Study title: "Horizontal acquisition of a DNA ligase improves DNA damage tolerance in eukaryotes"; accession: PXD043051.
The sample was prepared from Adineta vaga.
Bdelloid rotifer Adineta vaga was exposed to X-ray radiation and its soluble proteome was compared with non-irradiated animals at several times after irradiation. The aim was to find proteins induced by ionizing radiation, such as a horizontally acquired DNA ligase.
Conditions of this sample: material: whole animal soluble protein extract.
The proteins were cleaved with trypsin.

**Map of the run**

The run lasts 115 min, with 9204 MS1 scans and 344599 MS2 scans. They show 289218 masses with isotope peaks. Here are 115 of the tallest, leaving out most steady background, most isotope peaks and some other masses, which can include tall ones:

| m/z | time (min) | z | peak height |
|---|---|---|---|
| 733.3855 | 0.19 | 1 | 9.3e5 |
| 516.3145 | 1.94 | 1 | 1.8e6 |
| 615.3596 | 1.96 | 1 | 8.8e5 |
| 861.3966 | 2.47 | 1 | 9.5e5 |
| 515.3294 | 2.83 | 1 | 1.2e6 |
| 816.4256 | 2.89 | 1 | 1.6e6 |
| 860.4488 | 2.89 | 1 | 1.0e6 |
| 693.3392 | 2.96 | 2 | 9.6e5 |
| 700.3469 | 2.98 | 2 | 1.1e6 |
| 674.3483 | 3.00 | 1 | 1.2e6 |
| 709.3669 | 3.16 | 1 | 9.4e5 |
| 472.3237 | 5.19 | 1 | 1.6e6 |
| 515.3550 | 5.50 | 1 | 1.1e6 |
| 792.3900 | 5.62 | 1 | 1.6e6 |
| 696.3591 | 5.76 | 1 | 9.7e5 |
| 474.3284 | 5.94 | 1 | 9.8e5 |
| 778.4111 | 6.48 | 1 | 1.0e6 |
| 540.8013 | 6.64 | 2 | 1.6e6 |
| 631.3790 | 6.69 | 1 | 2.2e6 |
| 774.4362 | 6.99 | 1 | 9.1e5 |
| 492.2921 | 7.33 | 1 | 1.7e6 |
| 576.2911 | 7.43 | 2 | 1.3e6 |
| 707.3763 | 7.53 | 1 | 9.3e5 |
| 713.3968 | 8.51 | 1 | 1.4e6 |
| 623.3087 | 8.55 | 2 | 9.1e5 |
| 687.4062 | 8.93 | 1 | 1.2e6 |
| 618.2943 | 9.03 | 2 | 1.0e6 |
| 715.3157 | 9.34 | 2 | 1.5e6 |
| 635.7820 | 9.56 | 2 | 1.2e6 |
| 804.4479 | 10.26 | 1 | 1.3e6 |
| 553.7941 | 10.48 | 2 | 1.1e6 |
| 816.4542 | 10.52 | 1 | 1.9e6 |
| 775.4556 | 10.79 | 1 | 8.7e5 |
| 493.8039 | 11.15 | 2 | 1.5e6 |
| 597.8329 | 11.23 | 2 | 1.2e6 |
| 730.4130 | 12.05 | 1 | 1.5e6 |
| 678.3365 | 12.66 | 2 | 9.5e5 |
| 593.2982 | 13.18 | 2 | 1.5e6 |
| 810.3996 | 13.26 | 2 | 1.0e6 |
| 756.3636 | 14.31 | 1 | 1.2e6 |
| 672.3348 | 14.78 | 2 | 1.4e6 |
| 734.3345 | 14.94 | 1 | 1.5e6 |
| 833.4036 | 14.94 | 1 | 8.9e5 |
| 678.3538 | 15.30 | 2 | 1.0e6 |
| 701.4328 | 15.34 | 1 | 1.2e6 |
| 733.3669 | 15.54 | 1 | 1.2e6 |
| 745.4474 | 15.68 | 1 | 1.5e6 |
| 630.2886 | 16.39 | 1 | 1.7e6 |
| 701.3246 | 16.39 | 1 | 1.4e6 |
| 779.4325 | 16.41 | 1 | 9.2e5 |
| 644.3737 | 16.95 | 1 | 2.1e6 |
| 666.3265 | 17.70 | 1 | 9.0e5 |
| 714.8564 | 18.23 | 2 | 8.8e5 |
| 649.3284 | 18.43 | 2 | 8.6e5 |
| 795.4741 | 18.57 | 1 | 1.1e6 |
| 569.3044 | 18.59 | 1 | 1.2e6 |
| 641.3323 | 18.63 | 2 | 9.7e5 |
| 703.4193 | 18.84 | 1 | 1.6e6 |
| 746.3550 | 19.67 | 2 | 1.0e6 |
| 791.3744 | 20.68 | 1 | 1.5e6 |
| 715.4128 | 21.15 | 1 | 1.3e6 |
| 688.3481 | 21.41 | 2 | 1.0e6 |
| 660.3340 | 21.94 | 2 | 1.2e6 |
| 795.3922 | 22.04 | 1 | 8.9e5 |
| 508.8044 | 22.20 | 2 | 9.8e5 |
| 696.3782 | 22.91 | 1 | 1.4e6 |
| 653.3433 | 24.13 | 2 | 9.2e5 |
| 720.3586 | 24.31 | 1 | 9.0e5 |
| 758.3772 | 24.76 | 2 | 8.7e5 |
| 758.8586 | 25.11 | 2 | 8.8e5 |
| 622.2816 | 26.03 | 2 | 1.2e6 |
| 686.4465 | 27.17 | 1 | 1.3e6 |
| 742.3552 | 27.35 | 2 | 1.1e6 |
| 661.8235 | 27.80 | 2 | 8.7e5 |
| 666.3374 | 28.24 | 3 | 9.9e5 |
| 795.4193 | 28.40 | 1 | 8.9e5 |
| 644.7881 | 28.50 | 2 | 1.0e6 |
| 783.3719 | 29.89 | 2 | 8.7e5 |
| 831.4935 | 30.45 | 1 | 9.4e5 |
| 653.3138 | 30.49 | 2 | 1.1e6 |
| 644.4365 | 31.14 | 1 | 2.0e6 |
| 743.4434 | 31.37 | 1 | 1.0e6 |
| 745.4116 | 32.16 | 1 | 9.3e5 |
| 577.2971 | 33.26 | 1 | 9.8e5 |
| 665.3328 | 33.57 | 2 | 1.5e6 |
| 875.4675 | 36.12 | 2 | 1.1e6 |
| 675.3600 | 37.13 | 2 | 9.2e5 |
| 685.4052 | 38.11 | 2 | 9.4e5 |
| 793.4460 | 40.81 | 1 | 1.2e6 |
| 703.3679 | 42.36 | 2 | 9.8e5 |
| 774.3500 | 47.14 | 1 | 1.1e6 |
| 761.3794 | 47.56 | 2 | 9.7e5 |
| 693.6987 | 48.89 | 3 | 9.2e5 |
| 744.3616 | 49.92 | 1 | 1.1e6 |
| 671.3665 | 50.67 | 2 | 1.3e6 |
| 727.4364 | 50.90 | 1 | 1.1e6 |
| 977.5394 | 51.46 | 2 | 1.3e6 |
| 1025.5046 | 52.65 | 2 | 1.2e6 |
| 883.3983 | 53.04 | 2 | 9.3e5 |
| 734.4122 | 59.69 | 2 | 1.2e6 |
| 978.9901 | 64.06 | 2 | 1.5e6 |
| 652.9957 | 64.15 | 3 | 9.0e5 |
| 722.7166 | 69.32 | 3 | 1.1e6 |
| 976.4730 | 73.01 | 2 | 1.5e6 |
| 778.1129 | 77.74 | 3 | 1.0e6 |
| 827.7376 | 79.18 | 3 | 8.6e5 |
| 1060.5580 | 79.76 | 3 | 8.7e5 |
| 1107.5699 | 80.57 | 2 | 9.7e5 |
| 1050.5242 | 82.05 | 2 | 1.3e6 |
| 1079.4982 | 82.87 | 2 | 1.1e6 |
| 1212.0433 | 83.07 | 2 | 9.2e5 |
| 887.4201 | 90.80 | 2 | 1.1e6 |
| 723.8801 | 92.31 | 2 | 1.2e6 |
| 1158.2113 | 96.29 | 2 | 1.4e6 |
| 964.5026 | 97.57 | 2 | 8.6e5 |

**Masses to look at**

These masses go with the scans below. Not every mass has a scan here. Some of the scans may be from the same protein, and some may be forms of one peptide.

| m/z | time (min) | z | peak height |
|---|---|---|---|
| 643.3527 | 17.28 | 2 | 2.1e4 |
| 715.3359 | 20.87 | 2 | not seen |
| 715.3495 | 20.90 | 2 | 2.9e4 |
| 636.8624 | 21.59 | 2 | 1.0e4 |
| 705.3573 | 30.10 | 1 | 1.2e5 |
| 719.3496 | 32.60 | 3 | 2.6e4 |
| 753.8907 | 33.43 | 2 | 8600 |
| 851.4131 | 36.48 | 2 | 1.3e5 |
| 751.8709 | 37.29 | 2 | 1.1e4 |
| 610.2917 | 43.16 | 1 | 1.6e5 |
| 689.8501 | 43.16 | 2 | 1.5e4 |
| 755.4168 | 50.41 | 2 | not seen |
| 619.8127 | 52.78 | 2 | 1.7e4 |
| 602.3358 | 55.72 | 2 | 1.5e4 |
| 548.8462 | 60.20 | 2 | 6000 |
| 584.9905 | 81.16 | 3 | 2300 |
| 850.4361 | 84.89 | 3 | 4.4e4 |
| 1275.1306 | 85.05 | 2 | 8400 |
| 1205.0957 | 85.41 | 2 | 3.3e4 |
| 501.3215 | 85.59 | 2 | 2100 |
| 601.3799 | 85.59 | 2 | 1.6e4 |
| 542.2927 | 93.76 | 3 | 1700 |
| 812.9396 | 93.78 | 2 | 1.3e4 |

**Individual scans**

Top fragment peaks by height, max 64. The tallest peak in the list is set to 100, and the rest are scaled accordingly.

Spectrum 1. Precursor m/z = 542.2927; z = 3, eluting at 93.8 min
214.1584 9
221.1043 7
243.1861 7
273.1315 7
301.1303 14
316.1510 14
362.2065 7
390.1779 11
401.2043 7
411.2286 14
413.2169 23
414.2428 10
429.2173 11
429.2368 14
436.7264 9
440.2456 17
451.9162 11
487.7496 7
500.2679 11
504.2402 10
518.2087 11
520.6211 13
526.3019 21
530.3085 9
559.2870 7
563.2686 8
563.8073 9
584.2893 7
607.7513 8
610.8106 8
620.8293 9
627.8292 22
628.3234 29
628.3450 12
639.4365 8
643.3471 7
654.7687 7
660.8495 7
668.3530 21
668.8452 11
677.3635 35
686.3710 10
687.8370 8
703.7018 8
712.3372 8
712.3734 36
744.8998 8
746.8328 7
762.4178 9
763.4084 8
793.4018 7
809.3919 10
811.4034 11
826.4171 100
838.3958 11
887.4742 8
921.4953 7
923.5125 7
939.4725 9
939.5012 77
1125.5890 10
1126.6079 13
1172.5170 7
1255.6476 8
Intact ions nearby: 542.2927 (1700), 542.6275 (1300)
Sequences that fit:
1. TGIVESVINWLEHK 99%
From: DNA topoisomerase 2 (EDS130_LOCUS11442, A0A815V8Y1, Adineta ricciae)
Labelled peaks: 301.1303 internal-NW; 316.1510 internal-VES; 413.2169 y3; 429.2368 internal-IVES; 500.2679 b5; 526.3019 y4; 627.8292 y10++; 668.3530 b7-H2O; 668.8452 y11-NH3++; 677.3635 y11++; 686.3710 b7; 712.3734 y5; 762.4178 y13++; 809.3919 y6-NH3; 826.4171 y6; 921.4953 y7-H2O; 939.5012 y7; 1125.5890 y9

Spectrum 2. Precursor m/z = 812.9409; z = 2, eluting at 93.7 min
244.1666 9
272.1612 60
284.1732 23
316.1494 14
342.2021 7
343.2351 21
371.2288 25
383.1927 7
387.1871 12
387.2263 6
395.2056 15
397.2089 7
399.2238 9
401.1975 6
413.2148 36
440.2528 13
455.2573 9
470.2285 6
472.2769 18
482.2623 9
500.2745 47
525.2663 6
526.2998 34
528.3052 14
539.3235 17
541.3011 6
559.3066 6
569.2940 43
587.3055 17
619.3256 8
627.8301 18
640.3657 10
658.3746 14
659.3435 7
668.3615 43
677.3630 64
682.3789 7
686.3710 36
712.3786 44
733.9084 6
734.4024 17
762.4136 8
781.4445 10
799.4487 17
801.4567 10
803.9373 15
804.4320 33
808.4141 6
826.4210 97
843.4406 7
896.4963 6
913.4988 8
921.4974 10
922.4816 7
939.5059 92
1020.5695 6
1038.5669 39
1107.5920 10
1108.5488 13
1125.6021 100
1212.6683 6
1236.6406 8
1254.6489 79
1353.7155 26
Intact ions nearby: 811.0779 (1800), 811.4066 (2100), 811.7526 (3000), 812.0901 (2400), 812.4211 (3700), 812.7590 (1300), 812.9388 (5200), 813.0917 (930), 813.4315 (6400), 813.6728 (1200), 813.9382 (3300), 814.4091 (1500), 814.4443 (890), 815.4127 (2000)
The same neutral mass as scan 1, in a different charge state and at about the same time. The peaks in common include scan 1's y4, y5, y6, y7, y9, y10++, y11++ and y13++.
Sequences that fit:
1. TGIVESVINWLEHK 99%
From: DNA topoisomerase 2 (EDS130_LOCUS11442, A0A815V8Y1, Adineta ricciae)
Labelled peaks: 244.1666 a3; 272.1612 b3; 284.1732 y2; 316.1494 internal-VES; 342.2021 internal-IVE; 343.2351 a4; 371.2288 b4; 395.2056 y3-H2O; 399.2238 internal-GIVE; 413.2148 y3; 472.2769 a5; 482.2623 b5-H2O; 500.2745 b5; 526.2998 y4; 559.3066 a6; 569.2940 b6-H2O; 587.3055 b6; 627.8301 y10++; 658.3746 a7; 668.3615 b7-H2O; 677.3630 y11++; 686.3710 b7; 712.3786 y5; 733.9084 y12++; 762.4136 y13++; 781.4445 b8-H2O; 799.4487 b8; 803.9373 parent-H2O++; 804.4320 parent-NH3++; 808.4141 y6-H2O; 826.4210 y6; 913.4988 b9; 921.4974 y7-H2O; 922.4816 y7-NH3; 939.5059 y7; 1020.5695 y8-H2O; 1038.5669 y8; 1107.5920 y9-H2O; 1125.6021 y9; 1212.6683 b11; 1236.6406 y10-H2O; 1254.6489 y10; 1353.7155 y11

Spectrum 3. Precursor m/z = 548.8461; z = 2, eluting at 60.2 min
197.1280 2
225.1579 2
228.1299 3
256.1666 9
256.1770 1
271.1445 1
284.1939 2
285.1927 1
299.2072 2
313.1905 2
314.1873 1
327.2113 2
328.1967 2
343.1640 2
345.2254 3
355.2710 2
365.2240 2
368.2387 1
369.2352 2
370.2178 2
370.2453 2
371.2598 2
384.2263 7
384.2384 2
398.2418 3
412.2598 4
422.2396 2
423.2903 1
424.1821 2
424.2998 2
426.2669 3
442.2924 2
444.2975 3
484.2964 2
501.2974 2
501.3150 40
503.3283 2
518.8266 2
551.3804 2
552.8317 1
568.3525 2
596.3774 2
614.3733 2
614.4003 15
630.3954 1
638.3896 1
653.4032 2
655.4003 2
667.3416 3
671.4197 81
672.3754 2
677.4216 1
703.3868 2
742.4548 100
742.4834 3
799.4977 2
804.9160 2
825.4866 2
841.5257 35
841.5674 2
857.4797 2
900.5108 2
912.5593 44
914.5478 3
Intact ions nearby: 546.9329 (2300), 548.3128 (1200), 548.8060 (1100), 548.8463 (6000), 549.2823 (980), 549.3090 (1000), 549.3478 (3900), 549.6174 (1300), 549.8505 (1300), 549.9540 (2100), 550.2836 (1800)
Sequences that fit:
1. ALAVAGLGVIGR 99%
From: DNA topoisomerase 2 (EDS130_LOCUS11442, A0A815V8Y1, Adineta ricciae)
Labelled peaks: 256.1666 b3; 328.1967 y3-NH3; 345.2254 y3; 426.2669 b5; 444.2975 y4; 484.2964 y5-NH3; 501.3150 y5; 596.3774 b7; 614.4003 y6; 653.4032 b8; 671.4197 y7; 742.4548 y8; 841.5257 y9; 912.5593 y10

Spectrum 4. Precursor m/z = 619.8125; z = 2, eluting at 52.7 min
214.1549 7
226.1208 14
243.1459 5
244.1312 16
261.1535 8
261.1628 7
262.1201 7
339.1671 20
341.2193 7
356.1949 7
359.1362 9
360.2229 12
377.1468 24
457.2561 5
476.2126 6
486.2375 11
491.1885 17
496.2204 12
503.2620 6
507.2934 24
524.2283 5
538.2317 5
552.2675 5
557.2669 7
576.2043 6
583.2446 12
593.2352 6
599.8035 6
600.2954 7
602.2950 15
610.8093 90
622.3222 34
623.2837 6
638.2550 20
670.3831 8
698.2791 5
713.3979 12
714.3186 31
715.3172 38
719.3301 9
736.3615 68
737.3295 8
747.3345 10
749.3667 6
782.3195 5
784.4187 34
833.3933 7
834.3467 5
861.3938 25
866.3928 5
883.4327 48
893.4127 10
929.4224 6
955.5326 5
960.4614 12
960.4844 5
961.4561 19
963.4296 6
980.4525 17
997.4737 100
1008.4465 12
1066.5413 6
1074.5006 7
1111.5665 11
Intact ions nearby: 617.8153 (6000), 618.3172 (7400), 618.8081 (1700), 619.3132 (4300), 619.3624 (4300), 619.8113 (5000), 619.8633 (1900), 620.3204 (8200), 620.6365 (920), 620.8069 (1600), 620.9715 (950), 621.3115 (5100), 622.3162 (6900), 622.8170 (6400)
Sequences that fit:
1. QINFNDFVNK 99%
From: DNA topoisomerase 2 (EDS130_LOCUS11442, A0A815V8Y1, Adineta ricciae)
Labelled peaks: 214.1549 a2; 243.1459 y2-H2O; 244.1312 y2-NH3; 261.1535 y2; 262.1201 internal-NF; 339.1671 b3-NH3; 356.1949 b3; 360.2229 y3; 377.1468 internal-FND; 476.2126 internal-NDFV; 486.2375 b4-NH3; 491.1885 internal-NFND; 503.2620 b4; 507.2934 y4; 610.8093 parent-H2O++; 622.3222 y5; 714.3186 b6-H2O; 715.3172 b6-NH3; 719.3301 y6-NH3; 736.3615 y6; 861.3938 b7-H2O; 866.3928 y7-NH3; 883.4327 y7; 960.4614 b8-H2O; 961.4561 b8-NH3; 980.4525 y8-NH3; 997.4737 y8; 1074.5006 b9-H2O

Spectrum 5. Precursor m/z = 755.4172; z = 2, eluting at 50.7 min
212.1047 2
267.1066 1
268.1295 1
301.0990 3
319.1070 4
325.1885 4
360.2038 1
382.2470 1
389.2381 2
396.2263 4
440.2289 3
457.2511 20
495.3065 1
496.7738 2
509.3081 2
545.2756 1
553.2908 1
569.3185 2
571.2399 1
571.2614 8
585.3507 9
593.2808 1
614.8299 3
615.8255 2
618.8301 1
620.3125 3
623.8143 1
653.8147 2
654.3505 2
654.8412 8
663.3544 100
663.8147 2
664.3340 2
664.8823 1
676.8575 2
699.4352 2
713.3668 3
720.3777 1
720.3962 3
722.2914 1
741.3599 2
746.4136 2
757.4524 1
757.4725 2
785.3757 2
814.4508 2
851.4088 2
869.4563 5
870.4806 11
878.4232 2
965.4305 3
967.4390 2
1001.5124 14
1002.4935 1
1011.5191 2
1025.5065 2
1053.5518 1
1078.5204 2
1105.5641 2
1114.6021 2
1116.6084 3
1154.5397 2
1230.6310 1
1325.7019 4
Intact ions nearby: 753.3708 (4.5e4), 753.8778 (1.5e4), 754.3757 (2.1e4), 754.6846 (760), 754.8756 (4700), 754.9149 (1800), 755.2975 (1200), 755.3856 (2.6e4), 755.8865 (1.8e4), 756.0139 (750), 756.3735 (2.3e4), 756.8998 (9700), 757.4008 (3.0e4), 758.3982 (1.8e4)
Sequences that fit:
1. AIPNIMDGLKPGQR 50%
2. AIPNLMDGLKPGQR 50%
Leucine and isoleucine cannot be told apart here.
From: DNA topoisomerase 2 (EDS130_LOCUS11442, A0A815V8Y1, Adineta ricciae)
Labelled peaks (best match): 212.1047 internal-PN; 325.1885 internal-IPN; 360.2038 y3; 396.2263 b4; 440.2289 y4-NH3; 457.2511 y4; 509.3081 b5; 585.3507 y5; 614.8299 y11++; 654.3505 y12-H2O++; 654.8412 y12-NH3++; 663.3544 y12++; 746.4136 parent-H2O++; 870.4806 y8; 1001.5124 y9; 1114.6021 y10; 1325.7019 y12
Another precursor seems to contribute: GTC(cam)IIDC(cam)STIDVR/2 at m/z 755.36, with 319.1070 b3; 545.2756 b5; 965.4305 y8; 1078.5204 y9

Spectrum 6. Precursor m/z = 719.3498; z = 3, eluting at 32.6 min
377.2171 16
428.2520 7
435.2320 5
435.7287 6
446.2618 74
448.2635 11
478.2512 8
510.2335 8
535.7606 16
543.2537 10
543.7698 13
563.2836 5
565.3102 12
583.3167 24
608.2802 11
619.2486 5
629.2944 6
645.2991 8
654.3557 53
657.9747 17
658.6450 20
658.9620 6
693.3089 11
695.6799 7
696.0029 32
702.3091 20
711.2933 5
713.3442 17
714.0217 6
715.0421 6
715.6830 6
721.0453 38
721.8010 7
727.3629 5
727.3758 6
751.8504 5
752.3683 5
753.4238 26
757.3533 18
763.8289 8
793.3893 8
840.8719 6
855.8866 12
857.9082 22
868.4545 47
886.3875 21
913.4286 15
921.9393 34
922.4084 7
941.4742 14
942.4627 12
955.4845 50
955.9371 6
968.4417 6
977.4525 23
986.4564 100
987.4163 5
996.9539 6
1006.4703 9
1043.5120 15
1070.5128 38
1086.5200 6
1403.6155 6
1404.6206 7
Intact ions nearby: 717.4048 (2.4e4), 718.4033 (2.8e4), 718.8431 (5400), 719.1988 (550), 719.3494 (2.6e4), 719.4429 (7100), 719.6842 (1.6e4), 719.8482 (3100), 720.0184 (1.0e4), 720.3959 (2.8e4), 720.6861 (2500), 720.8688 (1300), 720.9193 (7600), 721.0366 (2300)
Sequences that fit:
1. T(-h2o)IEKERADEM(ox)SDVAHPTTK 15%
2. TIEKERAD(-h2o)EM(ox)SDVAHPTTK 5%
3. TIE(-h2o)KERADEM(ox)SDVAHPTTK 5%
4. TIEKE(-h2o)RADEM(ox)SDVAHPTTK 5%
The doubt is over which residue is modified.
From: DNA topoisomerase 2 (EDS130_LOCUS11442, A0A815V8Y1, Adineta ricciae), if the peptide is right
Labelled peaks (best match): 377.2171 y7++; 428.2520 y4-H2O; 446.2618 y4; 478.2512 y9++; 543.2537 y10-NH3++; 565.3102 y5-H2O; 583.3167 b5; 654.3557 y6; 693.3089 b12-H2O++; 702.3091 b12++; 713.3442 parent-H2O+++; 751.8504 b13++; 753.4238 y7; 855.8866 b15++; 868.4545 y8; 955.4845 y9; 996.9539 b18-NH3++; 1403.6155 b12; 1404.6206 b12 iso1

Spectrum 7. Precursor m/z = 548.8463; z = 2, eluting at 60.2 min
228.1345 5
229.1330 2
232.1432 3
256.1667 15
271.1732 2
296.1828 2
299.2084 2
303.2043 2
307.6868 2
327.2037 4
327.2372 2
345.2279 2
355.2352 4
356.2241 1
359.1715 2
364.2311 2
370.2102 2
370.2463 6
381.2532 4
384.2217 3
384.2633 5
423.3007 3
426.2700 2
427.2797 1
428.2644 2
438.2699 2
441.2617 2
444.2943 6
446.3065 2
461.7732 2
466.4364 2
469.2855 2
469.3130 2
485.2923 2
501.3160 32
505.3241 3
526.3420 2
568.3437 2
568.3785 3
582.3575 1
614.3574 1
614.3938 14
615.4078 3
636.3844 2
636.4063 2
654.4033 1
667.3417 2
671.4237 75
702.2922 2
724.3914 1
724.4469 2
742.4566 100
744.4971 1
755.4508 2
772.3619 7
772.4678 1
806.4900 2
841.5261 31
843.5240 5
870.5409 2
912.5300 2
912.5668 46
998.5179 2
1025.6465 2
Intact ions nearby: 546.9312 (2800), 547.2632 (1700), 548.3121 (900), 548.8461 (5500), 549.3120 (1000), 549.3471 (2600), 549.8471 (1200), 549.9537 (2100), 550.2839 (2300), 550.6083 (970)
Same precursor as scan 3 and at about the same time. Shared peaks include scan 3's y3, y4, y5, y6, y7, y8, y9 and y10.
Sequences that fit:
1. ALAVAGLGVIGR 99%
From: DNA topoisomerase 2 (EDS130_LOCUS11442, A0A815V8Y1, Adineta ricciae)
Labelled peaks: 228.1345 internal-VAG; 232.1432 y2; 256.1667 b3; 327.2037 internal-GLGV; 327.2372 a4; 345.2279 y3; 355.2352 b4; 426.2700 b5; 444.2943 y4; 501.3160 y5; 614.3938 y6; 654.4033 y7-NH3; 671.4237 y7; 742.4566 y8; 841.5261 y9; 912.5668 y10; 1025.6465 y11

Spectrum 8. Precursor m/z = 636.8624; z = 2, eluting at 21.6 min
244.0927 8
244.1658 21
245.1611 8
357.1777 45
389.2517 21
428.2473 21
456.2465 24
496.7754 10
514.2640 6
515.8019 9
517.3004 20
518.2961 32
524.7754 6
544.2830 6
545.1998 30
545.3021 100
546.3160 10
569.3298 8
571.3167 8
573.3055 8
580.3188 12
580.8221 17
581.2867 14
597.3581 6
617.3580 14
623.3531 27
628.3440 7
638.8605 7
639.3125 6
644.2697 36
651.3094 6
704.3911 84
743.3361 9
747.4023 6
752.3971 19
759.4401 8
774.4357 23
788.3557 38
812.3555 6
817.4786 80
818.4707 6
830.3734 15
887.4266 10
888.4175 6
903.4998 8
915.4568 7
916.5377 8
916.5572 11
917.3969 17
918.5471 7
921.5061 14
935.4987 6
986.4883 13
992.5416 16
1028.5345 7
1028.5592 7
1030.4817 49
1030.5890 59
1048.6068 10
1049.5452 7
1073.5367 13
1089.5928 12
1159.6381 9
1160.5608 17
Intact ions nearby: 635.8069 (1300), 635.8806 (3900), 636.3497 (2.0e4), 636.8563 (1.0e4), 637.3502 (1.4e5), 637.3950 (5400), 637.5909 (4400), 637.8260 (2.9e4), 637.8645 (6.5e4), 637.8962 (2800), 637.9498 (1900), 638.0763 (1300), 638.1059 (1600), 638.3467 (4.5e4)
Sequences that fit:
1. IENVISVENKK 99%
From: DNA topoisomerase 2 (EDS130_LOCUS11442, A0A815V8Y1, Adineta ricciae)
Labelled peaks: 357.1777 b3; 389.2517 y3; 428.2473 a4; 456.2465 b4; 515.8019 y9++; 518.2961 y4; 569.3298 b5; 571.3167 y10-H2O++; 580.3188 y10++; 580.8221 y10++ iso1; 617.3580 y5; 628.3440 parent-NH3++; 704.3911 y6; 817.4786 y7; 916.5377 y8; 1030.5890 y9; 1159.6381 y10

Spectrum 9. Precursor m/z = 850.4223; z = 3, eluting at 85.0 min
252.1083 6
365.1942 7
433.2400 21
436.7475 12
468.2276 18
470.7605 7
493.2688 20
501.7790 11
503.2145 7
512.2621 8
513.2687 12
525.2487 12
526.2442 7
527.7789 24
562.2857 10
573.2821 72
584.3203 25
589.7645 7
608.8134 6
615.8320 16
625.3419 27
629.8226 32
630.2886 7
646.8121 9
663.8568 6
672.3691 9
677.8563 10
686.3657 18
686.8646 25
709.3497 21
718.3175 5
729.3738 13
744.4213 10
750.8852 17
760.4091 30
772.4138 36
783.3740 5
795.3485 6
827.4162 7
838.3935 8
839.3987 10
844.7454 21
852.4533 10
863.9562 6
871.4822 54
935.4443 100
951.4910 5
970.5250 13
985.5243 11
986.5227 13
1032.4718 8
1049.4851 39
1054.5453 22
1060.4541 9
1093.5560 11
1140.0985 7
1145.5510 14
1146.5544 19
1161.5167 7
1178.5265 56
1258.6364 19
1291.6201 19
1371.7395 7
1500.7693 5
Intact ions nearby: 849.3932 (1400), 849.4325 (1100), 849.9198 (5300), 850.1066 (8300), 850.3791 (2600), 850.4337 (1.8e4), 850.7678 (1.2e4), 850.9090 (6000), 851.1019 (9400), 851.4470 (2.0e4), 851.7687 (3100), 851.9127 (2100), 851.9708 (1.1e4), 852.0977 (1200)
Sequences that fit:
1. NHLFLFVNC(cam)LIENPEFESQAK 50%
2. NHLFIFVNC(cam)LIENPEFESQAK 50%
Leucine and isoleucine cannot be told apart here.
From: DNA topoisomerase 2 (EDS130_LOCUS11442, A0A815V8Y1, Adineta ricciae)
Labelled peaks (best match): 252.1083 b2; 365.1942 b3; 433.2400 y4; 468.2276 y8++; 493.2688 b8++; 503.2145 internal-PEFE; 512.2621 b4; 525.2487 y9++; 562.2857 y5; 573.2821 b9++; 589.7645 y10++; 625.3419 b5; 629.8226 b10++; 677.8563 b11-NH3++; 686.3657 b11++; 686.8646 b11++ iso1; 709.3497 y6; 744.4213 a6; 750.8852 b12++; 772.4138 b6; 838.3935 y7; 844.7454 parent-NH3+++; 871.4822 b7; 935.4443 y8; 985.5243 b8; 1032.4718 y9-NH3; 1049.4851 y9; 1145.5510 b9; 1146.5544 b9 iso1; 1161.5167 y10-NH3; 1178.5265 y10; 1258.6364 b10; 1291.6201 y11; 1371.7395 b11; 1500.7693 b12

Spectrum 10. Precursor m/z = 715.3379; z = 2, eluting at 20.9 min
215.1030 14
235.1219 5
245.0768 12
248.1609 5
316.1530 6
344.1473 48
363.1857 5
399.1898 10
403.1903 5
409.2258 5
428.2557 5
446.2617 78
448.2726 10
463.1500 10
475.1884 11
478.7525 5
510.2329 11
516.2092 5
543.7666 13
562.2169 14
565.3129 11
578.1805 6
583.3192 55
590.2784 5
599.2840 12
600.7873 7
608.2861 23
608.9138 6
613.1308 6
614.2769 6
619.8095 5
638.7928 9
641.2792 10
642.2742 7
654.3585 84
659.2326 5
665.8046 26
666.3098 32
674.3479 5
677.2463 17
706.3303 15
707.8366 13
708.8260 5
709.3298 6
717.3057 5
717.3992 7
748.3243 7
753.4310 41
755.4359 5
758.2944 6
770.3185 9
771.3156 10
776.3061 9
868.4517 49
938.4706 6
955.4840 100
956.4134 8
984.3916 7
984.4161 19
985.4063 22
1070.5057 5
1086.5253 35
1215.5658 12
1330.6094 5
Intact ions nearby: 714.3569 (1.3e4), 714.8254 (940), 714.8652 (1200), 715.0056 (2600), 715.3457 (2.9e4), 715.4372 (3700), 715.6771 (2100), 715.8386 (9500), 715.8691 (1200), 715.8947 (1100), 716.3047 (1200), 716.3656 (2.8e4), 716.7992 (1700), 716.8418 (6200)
Sequences that fit: no reliable match

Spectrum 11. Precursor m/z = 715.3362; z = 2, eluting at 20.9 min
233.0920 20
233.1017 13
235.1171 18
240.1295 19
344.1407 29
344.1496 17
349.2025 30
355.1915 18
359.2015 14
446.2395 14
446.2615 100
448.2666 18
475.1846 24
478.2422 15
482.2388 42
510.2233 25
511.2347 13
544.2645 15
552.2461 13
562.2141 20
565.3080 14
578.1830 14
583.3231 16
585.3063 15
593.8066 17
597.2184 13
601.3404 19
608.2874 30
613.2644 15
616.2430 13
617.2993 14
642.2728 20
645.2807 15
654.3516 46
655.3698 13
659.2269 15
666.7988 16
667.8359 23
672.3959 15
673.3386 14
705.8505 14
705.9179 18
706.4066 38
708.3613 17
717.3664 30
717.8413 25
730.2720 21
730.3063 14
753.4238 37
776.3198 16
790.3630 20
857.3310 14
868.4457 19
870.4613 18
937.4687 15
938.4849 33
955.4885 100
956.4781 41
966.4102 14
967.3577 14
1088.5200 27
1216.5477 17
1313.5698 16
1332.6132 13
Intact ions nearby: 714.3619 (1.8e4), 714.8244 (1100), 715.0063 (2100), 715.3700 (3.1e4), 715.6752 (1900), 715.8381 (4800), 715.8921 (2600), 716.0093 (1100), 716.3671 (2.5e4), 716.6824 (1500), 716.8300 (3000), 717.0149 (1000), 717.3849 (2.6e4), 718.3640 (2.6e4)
Sequences that fit: no reliable match

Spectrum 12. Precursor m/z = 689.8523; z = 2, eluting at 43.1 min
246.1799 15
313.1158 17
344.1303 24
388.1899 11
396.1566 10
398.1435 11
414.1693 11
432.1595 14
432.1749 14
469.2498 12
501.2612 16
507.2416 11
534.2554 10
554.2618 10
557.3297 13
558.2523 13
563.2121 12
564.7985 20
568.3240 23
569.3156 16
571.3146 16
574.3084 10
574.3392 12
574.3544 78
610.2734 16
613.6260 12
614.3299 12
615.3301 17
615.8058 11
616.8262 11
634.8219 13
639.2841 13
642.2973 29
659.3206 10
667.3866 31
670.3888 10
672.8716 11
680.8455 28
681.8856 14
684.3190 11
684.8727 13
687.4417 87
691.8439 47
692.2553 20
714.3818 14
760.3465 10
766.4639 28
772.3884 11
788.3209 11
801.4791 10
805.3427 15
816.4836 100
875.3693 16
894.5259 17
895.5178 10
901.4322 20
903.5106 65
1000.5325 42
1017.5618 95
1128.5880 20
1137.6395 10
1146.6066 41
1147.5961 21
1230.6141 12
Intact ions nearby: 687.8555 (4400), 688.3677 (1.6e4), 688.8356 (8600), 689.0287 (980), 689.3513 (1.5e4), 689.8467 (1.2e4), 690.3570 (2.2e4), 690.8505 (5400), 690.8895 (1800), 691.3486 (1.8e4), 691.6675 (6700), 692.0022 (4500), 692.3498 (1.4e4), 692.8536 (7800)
Sequences that fit:
1. MTENSEISQLVK 99%
From: DNA topoisomerase 2 (EDS130_LOCUS11442, A0A815V8Y1, Adineta ricciae)
Labelled peaks: 246.1799 y2; 344.1303 b3-H2O; 432.1749 internal-TENS; 557.3297 y5-NH3; 563.2121 b5; 564.7985 y10-H2O++; 574.3544 y5; 615.3301 y11-H2O++; 615.8058 y11-NH3++; 680.8455 parent-H2O++; 687.4417 y6; 692.2553 b6; 788.3209 b7-NH3; 805.3427 b7; 816.4836 y7; 903.5106 y8; 1000.5325 y9-NH3; 1017.5618 y9; 1128.5880 y10-H2O; 1146.6066 y10; 1230.6141 y11-NH3

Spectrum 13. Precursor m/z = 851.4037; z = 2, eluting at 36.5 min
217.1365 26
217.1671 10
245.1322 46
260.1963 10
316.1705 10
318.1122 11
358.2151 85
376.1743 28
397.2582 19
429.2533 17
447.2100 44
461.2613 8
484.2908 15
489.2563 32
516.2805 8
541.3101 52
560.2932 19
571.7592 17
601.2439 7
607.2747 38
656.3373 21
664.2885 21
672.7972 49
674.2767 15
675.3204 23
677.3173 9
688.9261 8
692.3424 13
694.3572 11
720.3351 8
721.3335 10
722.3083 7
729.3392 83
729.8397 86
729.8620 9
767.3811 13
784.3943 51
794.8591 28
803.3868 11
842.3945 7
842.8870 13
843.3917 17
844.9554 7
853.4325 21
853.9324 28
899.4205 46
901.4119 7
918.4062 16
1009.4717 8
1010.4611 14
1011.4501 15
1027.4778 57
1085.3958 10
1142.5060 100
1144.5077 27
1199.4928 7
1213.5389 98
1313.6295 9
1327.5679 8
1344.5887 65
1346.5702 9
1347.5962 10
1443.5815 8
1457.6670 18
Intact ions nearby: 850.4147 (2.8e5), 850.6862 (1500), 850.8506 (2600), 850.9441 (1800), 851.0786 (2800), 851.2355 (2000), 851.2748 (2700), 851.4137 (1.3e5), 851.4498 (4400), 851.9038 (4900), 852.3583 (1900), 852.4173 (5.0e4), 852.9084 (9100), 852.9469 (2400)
Sequences that fit:
1. LMIMADQDQDGSHIK 99%
From: DNA topoisomerase 2 (EDS130_LOCUS11442, A0A815V8Y1, Adineta ricciae)
Labelled peaks: 217.1365 a2; 245.1322 b2; 260.1963 y2; 316.1705 internal-IMA; 318.1122 internal-MAD; 358.2151 b3; 376.1743 internal-MIM; 397.2582 y3; 447.2100 internal-MIMA; 461.2613 a4; 484.2908 y4; 489.2563 b4; 541.3101 y5; 560.2932 b5; 571.7592 y10++; 607.2747 y11++; 656.3373 y6; 664.2885 y12-NH3++; 672.7972 y12++; 675.3204 b6; 720.3351 y13-H2O++; 729.3392 y13++; 729.8397 y13++ iso1; 784.3943 y7; 794.8591 y14++; 803.3868 b7; 842.3945 parent-H2O++; 842.8870 parent-NH3++; 843.3917 parent-NH3++ iso1; 899.4205 y8; 918.4062 b8; 1009.4717 y9-H2O; 1010.4611 y9-NH3; 1027.4778 y9; 1142.5060 y10; 1213.5389 y11; 1327.5679 y12-NH3; 1344.5887 y12; 1457.6670 y13

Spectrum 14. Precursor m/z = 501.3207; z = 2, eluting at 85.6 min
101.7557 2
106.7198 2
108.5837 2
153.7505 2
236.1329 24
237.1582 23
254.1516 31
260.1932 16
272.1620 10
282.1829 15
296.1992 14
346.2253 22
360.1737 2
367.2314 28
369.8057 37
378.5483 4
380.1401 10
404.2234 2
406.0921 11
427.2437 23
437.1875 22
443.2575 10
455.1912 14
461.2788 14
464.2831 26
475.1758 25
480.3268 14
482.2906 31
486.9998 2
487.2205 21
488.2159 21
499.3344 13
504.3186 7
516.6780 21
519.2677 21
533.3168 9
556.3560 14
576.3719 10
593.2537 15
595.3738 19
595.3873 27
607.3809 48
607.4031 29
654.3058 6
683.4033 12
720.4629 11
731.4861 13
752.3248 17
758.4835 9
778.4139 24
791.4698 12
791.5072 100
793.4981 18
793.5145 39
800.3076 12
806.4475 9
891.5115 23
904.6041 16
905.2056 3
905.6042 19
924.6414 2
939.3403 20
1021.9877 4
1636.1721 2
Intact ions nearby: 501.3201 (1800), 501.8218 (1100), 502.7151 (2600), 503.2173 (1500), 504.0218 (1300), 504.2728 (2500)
Sequences that fit:
1. PLALSLFIK 99%
From: DNA topoisomerase 2 (EDS130_LOCUS11442, A0A815V8Y1, Adineta ricciae)
Labelled peaks: 254.1516 internal-ALS-H2O; 260.1932 y2; 272.1620 internal-ALS; 282.1829 b3; 461.2788 internal-LSLF; 464.2831 b5-H2O; 482.2906 b5; 595.3873 b6; 607.3809 y5; 720.4629 y6; 791.5072 y7; 904.6041 y8

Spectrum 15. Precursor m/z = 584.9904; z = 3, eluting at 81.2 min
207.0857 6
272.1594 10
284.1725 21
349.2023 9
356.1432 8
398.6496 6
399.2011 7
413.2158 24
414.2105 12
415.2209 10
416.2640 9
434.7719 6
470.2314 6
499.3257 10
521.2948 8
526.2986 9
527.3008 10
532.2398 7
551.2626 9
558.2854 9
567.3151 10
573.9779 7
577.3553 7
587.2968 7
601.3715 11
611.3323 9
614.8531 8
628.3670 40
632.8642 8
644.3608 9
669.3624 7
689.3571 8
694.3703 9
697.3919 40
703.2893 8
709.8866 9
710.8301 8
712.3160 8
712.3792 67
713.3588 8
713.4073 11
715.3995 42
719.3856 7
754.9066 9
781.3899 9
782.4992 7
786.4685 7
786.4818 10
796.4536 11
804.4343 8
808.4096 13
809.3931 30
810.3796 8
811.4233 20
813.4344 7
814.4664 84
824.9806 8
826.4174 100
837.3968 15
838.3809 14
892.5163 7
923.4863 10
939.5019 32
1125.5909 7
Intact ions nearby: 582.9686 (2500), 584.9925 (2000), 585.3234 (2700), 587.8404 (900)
Compared with scan 2, the neutral mass is about 128.08 Da heavier. The peaks in common include scan 2's y2, y3, y4, y5, y6, y7 and y9. Shifted by that mass: scan 2's b5 to 628.3670 (b6 here), b6 to 715.3995 (b7 here), b7 to 814.4664 (b8 here).
Sequences that fit:
1. KTGIVESVINWLEHK 99%
From: DNA topoisomerase 2 (EDS130_LOCUS11442, A0A815V8Y1, Adineta ricciae)
Labelled peaks: 272.1594 internal-TGI; 284.1725 y2; 349.2023 b7-H2O++; 413.2158 y3; 414.2105 internal-INW; 415.2209 internal-VESV; 499.3257 b5; 521.2948 b10++; 526.2986 y4; 527.3008 internal-INWL; 611.3323 b6-NH3; 628.3670 b6; 694.3703 y5-H2O; 697.3919 b7-H2O; 712.3792 y5; 715.3995 b7; 786.4685 a8; 796.4536 b8-H2O; 804.4343 y14-NH3++; 808.4096 y6-H2O; 809.3931 y6-NH3; 814.4664 b8; 826.4174 y6; 939.5019 y7; 1125.5909 y9

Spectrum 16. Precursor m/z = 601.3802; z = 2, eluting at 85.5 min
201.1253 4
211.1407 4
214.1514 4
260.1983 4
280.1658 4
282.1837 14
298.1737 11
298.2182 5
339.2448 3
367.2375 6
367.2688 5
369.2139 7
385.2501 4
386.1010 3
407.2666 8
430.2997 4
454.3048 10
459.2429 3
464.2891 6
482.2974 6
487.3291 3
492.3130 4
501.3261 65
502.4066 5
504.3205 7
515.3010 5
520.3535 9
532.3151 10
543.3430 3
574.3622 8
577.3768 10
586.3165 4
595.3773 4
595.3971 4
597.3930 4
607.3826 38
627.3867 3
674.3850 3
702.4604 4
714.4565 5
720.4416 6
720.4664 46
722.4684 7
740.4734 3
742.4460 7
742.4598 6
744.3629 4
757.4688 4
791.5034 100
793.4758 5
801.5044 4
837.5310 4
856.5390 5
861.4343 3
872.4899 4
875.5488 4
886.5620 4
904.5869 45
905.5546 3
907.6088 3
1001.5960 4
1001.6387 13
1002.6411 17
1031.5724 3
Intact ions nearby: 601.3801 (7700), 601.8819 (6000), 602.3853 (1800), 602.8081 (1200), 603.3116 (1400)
Against scan 14, the neutral mass is about 200.12 Da heavier. The two peak together, so the shorter may have broken off the longer in the ion source. Recurring here: scan 14's y2, y5, y6, y7 and y8. Moved by the same mass: that scan's b3 to 482.2974 (b5 here).
Sequences that fit:
1. LSPLALSLFIK 99%
From: DNA topoisomerase 2 (EDS130_LOCUS11442, A0A815V8Y1, Adineta ricciae)
Labelled peaks: 201.1253 b2; 260.1983 y2; 280.1658 b3-H2O; 282.1837 internal-PLA; 298.1737 b3; 369.2139 internal-SPLA; 407.2666 y3; 454.3048 a5; 464.2891 b5-H2O; 482.2974 b5; 492.3130 y9-H2O++; 501.3261 y9++; 520.3535 y4; 577.3768 b6-H2O; 595.3773 b6; 607.3826 y5; 702.4604 y6-H2O; 720.4664 y6; 791.5034 y7; 904.5869 y8; 1001.6387 y9

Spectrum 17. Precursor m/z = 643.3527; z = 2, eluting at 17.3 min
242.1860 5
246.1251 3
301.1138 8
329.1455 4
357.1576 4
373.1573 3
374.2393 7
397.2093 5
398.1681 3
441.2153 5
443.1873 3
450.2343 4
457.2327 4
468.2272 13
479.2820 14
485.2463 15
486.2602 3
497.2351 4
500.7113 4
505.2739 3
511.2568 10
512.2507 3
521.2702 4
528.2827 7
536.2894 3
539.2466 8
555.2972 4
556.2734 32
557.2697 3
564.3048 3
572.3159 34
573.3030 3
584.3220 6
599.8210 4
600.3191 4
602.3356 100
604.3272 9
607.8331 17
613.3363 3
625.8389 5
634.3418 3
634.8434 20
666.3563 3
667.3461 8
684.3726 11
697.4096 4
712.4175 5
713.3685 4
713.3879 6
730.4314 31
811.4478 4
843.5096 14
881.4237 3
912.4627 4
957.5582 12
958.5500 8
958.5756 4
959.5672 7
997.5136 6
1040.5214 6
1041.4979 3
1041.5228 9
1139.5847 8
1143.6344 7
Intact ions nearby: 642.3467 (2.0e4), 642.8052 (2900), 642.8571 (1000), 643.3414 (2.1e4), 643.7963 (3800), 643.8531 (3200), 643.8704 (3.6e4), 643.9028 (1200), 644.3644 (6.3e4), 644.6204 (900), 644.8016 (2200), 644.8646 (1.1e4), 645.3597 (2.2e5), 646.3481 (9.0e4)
Sequences that fit:
1. AAGENLKPMQVK 99%
From: DNA topoisomerase 2 (EDS130_LOCUS11442, A0A815V8Y1, Adineta ricciae)
Labelled peaks: 242.1860 internal-LK; 301.1138 internal-GEN; 329.1455 b4; 357.1576 internal-PMQ; 374.2393 y3; 443.1873 b5; 479.2820 y8++; 505.2739 y4; 512.2507 b10-NH3++; 528.2827 a6; 539.2466 b6-NH3; 556.2734 b6; 572.3159 y10++; 602.3356 y5; 607.8331 y11++; 634.3418 parent-H2O++; 634.8434 parent-NH3++; 666.3563 b7-H2O; 667.3461 b7-NH3; 684.3726 b7; 730.4314 y6; 843.5096 y7; 912.4627 b9; 957.5582 y8; 1040.5214 b10; 1139.5847 b11; 1143.6344 y10

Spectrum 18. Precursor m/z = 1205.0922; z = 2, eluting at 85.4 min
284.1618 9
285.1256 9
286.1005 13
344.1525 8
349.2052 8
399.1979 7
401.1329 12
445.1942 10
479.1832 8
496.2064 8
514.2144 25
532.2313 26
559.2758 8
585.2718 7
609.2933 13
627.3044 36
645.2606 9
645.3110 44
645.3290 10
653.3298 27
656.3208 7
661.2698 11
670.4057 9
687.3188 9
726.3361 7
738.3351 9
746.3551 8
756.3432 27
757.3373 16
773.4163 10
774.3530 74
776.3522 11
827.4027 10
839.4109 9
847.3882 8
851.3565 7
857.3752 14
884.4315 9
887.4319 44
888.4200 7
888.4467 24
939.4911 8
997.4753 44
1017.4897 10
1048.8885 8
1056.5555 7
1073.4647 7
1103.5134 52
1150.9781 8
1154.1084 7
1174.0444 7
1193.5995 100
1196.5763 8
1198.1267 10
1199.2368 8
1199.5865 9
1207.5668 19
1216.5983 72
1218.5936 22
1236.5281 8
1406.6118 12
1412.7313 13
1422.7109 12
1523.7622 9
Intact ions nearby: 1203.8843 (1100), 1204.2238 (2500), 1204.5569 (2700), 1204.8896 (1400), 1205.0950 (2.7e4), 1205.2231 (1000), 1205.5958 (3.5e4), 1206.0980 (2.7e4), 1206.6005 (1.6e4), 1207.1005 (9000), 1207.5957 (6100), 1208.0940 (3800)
Sequences that fit:
1. LDESSIEITDLPVGTWTQNYK 99%
From: DNA topoisomerase 2 (EDS130_LOCUS11442, A0A815V8Y1, Adineta ricciae)
Labelled peaks: 445.1942 b4; 514.2144 b5-H2O; 532.2313 b5; 627.3044 b6-H2O; 645.3110 b6; 645.3290 y11-NH3++; 653.3298 y5; 746.3551 a7; 756.3432 b7-H2O; 774.3530 b7; 839.4109 y6; 887.4319 b8; 939.4911 y16++; 997.4753 y8; 1103.5134 b10; 1193.5995 y10; 1196.5763 parent-NH3++; 1216.5983 b11; 1412.7313 b13

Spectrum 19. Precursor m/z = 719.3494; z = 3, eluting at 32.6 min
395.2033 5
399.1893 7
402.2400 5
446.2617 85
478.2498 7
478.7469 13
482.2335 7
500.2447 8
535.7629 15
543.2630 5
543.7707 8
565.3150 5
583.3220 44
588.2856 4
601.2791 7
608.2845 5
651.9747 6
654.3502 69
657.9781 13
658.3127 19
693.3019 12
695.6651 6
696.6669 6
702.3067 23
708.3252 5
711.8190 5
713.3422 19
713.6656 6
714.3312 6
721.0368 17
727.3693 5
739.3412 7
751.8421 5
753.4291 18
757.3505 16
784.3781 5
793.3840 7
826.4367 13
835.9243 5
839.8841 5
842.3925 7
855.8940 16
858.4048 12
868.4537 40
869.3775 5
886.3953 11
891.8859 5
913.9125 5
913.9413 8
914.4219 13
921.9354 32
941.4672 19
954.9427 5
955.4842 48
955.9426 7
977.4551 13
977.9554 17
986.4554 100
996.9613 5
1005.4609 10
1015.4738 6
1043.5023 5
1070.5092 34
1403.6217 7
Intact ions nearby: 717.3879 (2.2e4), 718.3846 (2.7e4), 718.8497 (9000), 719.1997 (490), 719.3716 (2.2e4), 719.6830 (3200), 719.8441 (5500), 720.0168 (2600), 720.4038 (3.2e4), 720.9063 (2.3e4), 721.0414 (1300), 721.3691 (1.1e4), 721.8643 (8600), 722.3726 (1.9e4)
Sequences that fit:
1. T(-h2o)IEKERADEM(ox)SDVAHPTTK 15%
2. TIEKERAD(-h2o)EM(ox)SDVAHPTTK 5%
3. TIE(-h2o)KERADEM(ox)SDVAHPTTK 5%
4. TIEKE(-h2o)RADEM(ox)SDVAHPTTK 5%
The doubt is over which residue is modified.
From: DNA topoisomerase 2 (EDS130_LOCUS11442, A0A815V8Y1, Adineta ricciae), if the peptide is right
Labelled peaks (best match): 446.2617 y4; 478.2498 y9++; 565.3150 y5-H2O; 583.3220 y5; 601.2791 b10++; 654.3502 y6; 693.3019 b12-H2O++; 702.3067 b12++; 713.3422 parent-H2O+++; 713.6656 parent-NH3+++; 751.8421 b13++; 753.4291 y7; 855.8940 b15++; 868.4537 y8; 954.9427 b17++; 955.4842 y9; 996.9613 b18-NH3++; 1005.4609 b18++; 1403.6217 b12

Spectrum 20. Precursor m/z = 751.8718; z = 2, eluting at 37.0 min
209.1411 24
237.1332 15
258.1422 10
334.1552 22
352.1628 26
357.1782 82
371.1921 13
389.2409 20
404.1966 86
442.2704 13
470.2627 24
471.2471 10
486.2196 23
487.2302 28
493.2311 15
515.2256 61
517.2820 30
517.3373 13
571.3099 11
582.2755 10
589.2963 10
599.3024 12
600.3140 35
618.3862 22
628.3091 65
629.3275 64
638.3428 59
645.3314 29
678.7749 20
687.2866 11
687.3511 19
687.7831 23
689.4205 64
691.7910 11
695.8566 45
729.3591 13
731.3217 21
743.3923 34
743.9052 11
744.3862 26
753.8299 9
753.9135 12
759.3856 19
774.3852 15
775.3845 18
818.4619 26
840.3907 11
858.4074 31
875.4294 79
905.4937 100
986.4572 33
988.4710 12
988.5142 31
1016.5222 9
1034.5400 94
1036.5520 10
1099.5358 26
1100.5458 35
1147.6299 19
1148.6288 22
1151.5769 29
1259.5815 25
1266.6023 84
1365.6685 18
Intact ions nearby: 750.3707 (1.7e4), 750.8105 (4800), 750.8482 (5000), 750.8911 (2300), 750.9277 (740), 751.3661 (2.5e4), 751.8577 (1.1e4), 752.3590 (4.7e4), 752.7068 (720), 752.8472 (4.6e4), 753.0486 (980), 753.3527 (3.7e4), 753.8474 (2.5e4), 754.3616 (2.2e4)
Sequences that fit:
1. HVDYITEQIC(cam)PK 99%
From: DNA topoisomerase 2 (EDS130_LOCUS11442, A0A815V8Y1, Adineta ricciae)
Labelled peaks: 209.1411 a2; 237.1332 b2; 334.1552 b3-H2O; 352.1628 b3; 371.1921 internal-EQI; 404.1966 y3; 487.2302 a4; 493.2311 internal-DYIT; 515.2256 b4; 517.2820 y4; 600.3140 a5; 628.3091 b5; 645.3314 y5; 729.3591 b6; 774.3852 y6; 840.3907 b7-H2O; 858.4074 b7; 875.4294 y7; 986.4572 b8; 988.5142 y8; 1099.5358 b9; 1100.5458 b9 iso1; 1151.5769 y9; 1259.5815 b10; 1266.6023 y10; 1365.6685 y11
Another precursor seems to contribute: LDQLESEATKLEK/2 at m/z 752.40, with 357.1782 b3; 389.2409 y3; 470.2627 b4; 517.3373 y4; 599.3024 b5; 618.3862 y5; 689.4205 y6; 818.4619 y7; 905.4937 y8; 1034.5400 y9

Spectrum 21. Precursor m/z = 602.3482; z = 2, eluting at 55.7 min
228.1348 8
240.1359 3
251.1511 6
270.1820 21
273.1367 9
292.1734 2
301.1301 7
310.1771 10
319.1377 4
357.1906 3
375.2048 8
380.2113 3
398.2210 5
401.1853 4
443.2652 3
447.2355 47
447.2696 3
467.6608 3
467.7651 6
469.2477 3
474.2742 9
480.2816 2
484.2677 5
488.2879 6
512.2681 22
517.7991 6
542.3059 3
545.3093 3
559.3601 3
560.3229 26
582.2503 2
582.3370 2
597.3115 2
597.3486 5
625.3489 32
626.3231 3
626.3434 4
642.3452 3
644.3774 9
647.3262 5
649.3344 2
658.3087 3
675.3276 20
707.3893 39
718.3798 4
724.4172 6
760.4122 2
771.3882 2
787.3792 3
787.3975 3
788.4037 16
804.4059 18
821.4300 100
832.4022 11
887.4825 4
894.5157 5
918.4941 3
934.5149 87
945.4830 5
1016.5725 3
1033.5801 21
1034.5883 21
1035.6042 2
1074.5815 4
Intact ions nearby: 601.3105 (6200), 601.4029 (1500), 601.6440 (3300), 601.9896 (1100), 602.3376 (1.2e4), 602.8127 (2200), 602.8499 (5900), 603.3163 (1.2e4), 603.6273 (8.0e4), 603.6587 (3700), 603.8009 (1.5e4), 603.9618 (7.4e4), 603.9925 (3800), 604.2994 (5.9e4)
Sequences that fit:
1. GLVINFIHYK 99%
From: DNA topoisomerase 2 (EDS130_LOCUS11442, A0A815V8Y1, Adineta ricciae)
Labelled peaks: 228.1348 internal-IN; 251.1511 internal-IH; 270.1820 b3; 273.1367 internal-HY-CO; 301.1301 internal-HY; 310.1771 y2; 375.2048 internal-INF; 398.2210 internal-FIH; 447.2355 y3; 467.7651 y7++; 474.2742 internal-VINF; 480.2816 b5-NH3; 488.2879 internal-INFI; 542.3059 y4-H2O; 560.3229 y4; 644.3774 b6; 707.3893 y5; 804.4059 y6-NH3; 821.4300 y6; 894.5157 b8; 934.5149 y7; 1033.5801 y8; 1034.5883 y8 iso1

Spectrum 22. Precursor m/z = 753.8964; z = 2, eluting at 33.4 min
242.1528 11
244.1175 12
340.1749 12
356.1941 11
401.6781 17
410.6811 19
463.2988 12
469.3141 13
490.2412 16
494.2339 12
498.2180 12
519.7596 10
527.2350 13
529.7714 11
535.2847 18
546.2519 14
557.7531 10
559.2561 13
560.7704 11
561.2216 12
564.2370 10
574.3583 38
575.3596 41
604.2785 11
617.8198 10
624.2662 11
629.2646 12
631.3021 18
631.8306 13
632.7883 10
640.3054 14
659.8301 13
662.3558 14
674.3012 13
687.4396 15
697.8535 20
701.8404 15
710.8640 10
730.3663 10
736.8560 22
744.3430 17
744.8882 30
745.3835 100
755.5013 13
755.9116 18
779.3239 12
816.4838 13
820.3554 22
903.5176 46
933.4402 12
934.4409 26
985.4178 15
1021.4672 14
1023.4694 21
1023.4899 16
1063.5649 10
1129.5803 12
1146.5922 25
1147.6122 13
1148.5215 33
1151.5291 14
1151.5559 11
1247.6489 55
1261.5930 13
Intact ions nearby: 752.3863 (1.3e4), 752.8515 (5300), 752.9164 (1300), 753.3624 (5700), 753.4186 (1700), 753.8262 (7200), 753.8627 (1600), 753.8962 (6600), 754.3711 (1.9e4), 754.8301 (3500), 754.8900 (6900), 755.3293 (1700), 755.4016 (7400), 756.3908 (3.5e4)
Compared with scan 12, the neutral mass is about 128.09 Da heavier. Shared peaks include scan 12's y5, y6, y7, y8 and y10. Shifted by that mass: that scan's b6 to 820.3554 (b7 here), b7 to 933.4402 (b8 here).
Sequences that fit:
1. KMTENSEISQLVK 99%
From: DNA topoisomerase 2 (EDS130_LOCUS11442, A0A815V8Y1, Adineta ricciae)
Labelled peaks: 242.1528 internal-QL; 401.6781 b7-H2O++; 410.6811 b7++; 469.3141 y4-H2O; 490.2412 b4; 574.3583 y5; 604.2785 b5; 631.3021 b11++; 687.4396 y6; 744.8882 parent-H2O++; 745.3835 parent-NH3++; 816.4838 y7; 820.3554 b7; 903.5176 y8; 933.4402 b8; 1129.5803 y10-NH3; 1146.5922 y10; 1148.5215 b10; 1247.6489 y11; 1261.5930 b11

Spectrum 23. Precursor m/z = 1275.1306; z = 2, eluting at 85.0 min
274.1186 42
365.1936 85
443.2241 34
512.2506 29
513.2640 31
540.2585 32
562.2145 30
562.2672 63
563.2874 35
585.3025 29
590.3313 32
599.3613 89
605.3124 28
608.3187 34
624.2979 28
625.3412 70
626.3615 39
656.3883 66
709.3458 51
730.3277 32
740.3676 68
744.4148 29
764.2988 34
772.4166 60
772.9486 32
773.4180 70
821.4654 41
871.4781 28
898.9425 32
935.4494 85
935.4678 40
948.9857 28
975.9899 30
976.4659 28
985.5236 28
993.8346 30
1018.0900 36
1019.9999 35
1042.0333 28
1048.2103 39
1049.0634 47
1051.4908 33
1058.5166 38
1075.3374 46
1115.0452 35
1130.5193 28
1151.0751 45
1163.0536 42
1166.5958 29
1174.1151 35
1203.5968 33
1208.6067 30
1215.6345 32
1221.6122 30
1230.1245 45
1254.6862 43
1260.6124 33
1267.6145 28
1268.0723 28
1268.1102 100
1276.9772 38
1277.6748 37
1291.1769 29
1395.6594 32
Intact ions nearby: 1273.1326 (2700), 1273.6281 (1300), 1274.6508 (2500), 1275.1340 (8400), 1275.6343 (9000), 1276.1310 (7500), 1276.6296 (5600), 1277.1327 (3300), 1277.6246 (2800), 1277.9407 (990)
Sequences that fit:
1. NHLFLFVNC(cam)LIENPEFESQAK 45%
2. NHLFIFVNC(cam)LIENPEFESQAK 45%
Leucine and isoleucine cannot be told apart here.
From: DNA topoisomerase 2 (EDS130_LOCUS11442, A0A815V8Y1, Adineta ricciae)
Labelled peaks (best match): 365.1936 b3; 608.3187 b5-NH3; 625.3412 b5; 709.3458 y6; 744.4148 a6; 772.4166 b6; 871.4781 b7; 935.4494 y8; 985.5236 b8

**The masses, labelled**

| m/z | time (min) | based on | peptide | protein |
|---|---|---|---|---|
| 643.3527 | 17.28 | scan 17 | AAGENLKPMQVK | DNA topoisomerase 2 (A0A815V8Y1) |
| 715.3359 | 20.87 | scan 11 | not assigned | - |
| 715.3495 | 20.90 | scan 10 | not assigned | - |
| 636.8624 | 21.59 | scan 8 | IENVISVENKK | DNA topoisomerase 2 (A0A815V8Y1) |
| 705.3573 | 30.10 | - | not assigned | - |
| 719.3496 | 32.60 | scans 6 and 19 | T(-h2o)IEKERADEM(ox)SDVAHPTTK (only a guess) | DNA topoisomerase 2 (A0A815V8Y1), if the peptide is right |
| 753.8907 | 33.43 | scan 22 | KMTENSEISQLVK | DNA topoisomerase 2 (A0A815V8Y1) |
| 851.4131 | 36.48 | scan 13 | LMIMADQDQDGSHIK | DNA topoisomerase 2 (A0A815V8Y1) |
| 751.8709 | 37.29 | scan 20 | HVDYITEQIC(cam)PK | DNA topoisomerase 2 (A0A815V8Y1) |
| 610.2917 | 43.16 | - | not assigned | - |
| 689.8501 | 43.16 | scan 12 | MTENSEISQLVK | DNA topoisomerase 2 (A0A815V8Y1) |
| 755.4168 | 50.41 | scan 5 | AIPNIMDGLKPGQR (I or L uncertain) | DNA topoisomerase 2 (A0A815V8Y1) |
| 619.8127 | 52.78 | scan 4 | QINFNDFVNK | DNA topoisomerase 2 (A0A815V8Y1) |
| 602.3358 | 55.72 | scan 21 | GLVINFIHYK | DNA topoisomerase 2 (A0A815V8Y1) |
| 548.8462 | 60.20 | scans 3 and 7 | ALAVAGLGVIGR | DNA topoisomerase 2 (A0A815V8Y1) |
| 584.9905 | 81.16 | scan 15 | KTGIVESVINWLEHK | DNA topoisomerase 2 (A0A815V8Y1) |
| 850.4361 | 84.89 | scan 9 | NHLFLFVNC(cam)LIENPEFESQAK (I or L uncertain) | DNA topoisomerase 2 (A0A815V8Y1) |
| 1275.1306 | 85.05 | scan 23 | NHLFLFVNC(cam)LIENPEFESQAK (I or L uncertain) | DNA topoisomerase 2 (A0A815V8Y1) |
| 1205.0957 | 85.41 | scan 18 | LDESSIEITDLPVGTWTQNYK | DNA topoisomerase 2 (A0A815V8Y1) |
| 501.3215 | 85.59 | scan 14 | PLALSLFIK | DNA topoisomerase 2 (A0A815V8Y1) |
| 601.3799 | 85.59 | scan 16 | LSPLALSLFIK | DNA topoisomerase 2 (A0A815V8Y1) |
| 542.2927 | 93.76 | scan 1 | TGIVESVINWLEHK | DNA topoisomerase 2 (A0A815V8Y1) |
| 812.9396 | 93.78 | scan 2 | TGIVESVINWLEHK | DNA topoisomerase 2 (A0A815V8Y1) |

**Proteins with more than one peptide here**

- Scans 1, 2, 3, 4, 5, 7, 8, 9, 12, 13, 14, 15, 16, 17, 18, 20, 21, 22 and 23: 16 peptides of DNA topoisomerase 2 (EDS130_LOCUS11442, A0A815V8Y1, Adineta ricciae). These scans cover residues 308-319, 330-362, 391-405, 453-464, 486-498, 522-546, 678-687, 700-713, 796-806, 925-945 and 1069-1079 of its 1563 residues. Scans 6 and 19 may belong here too.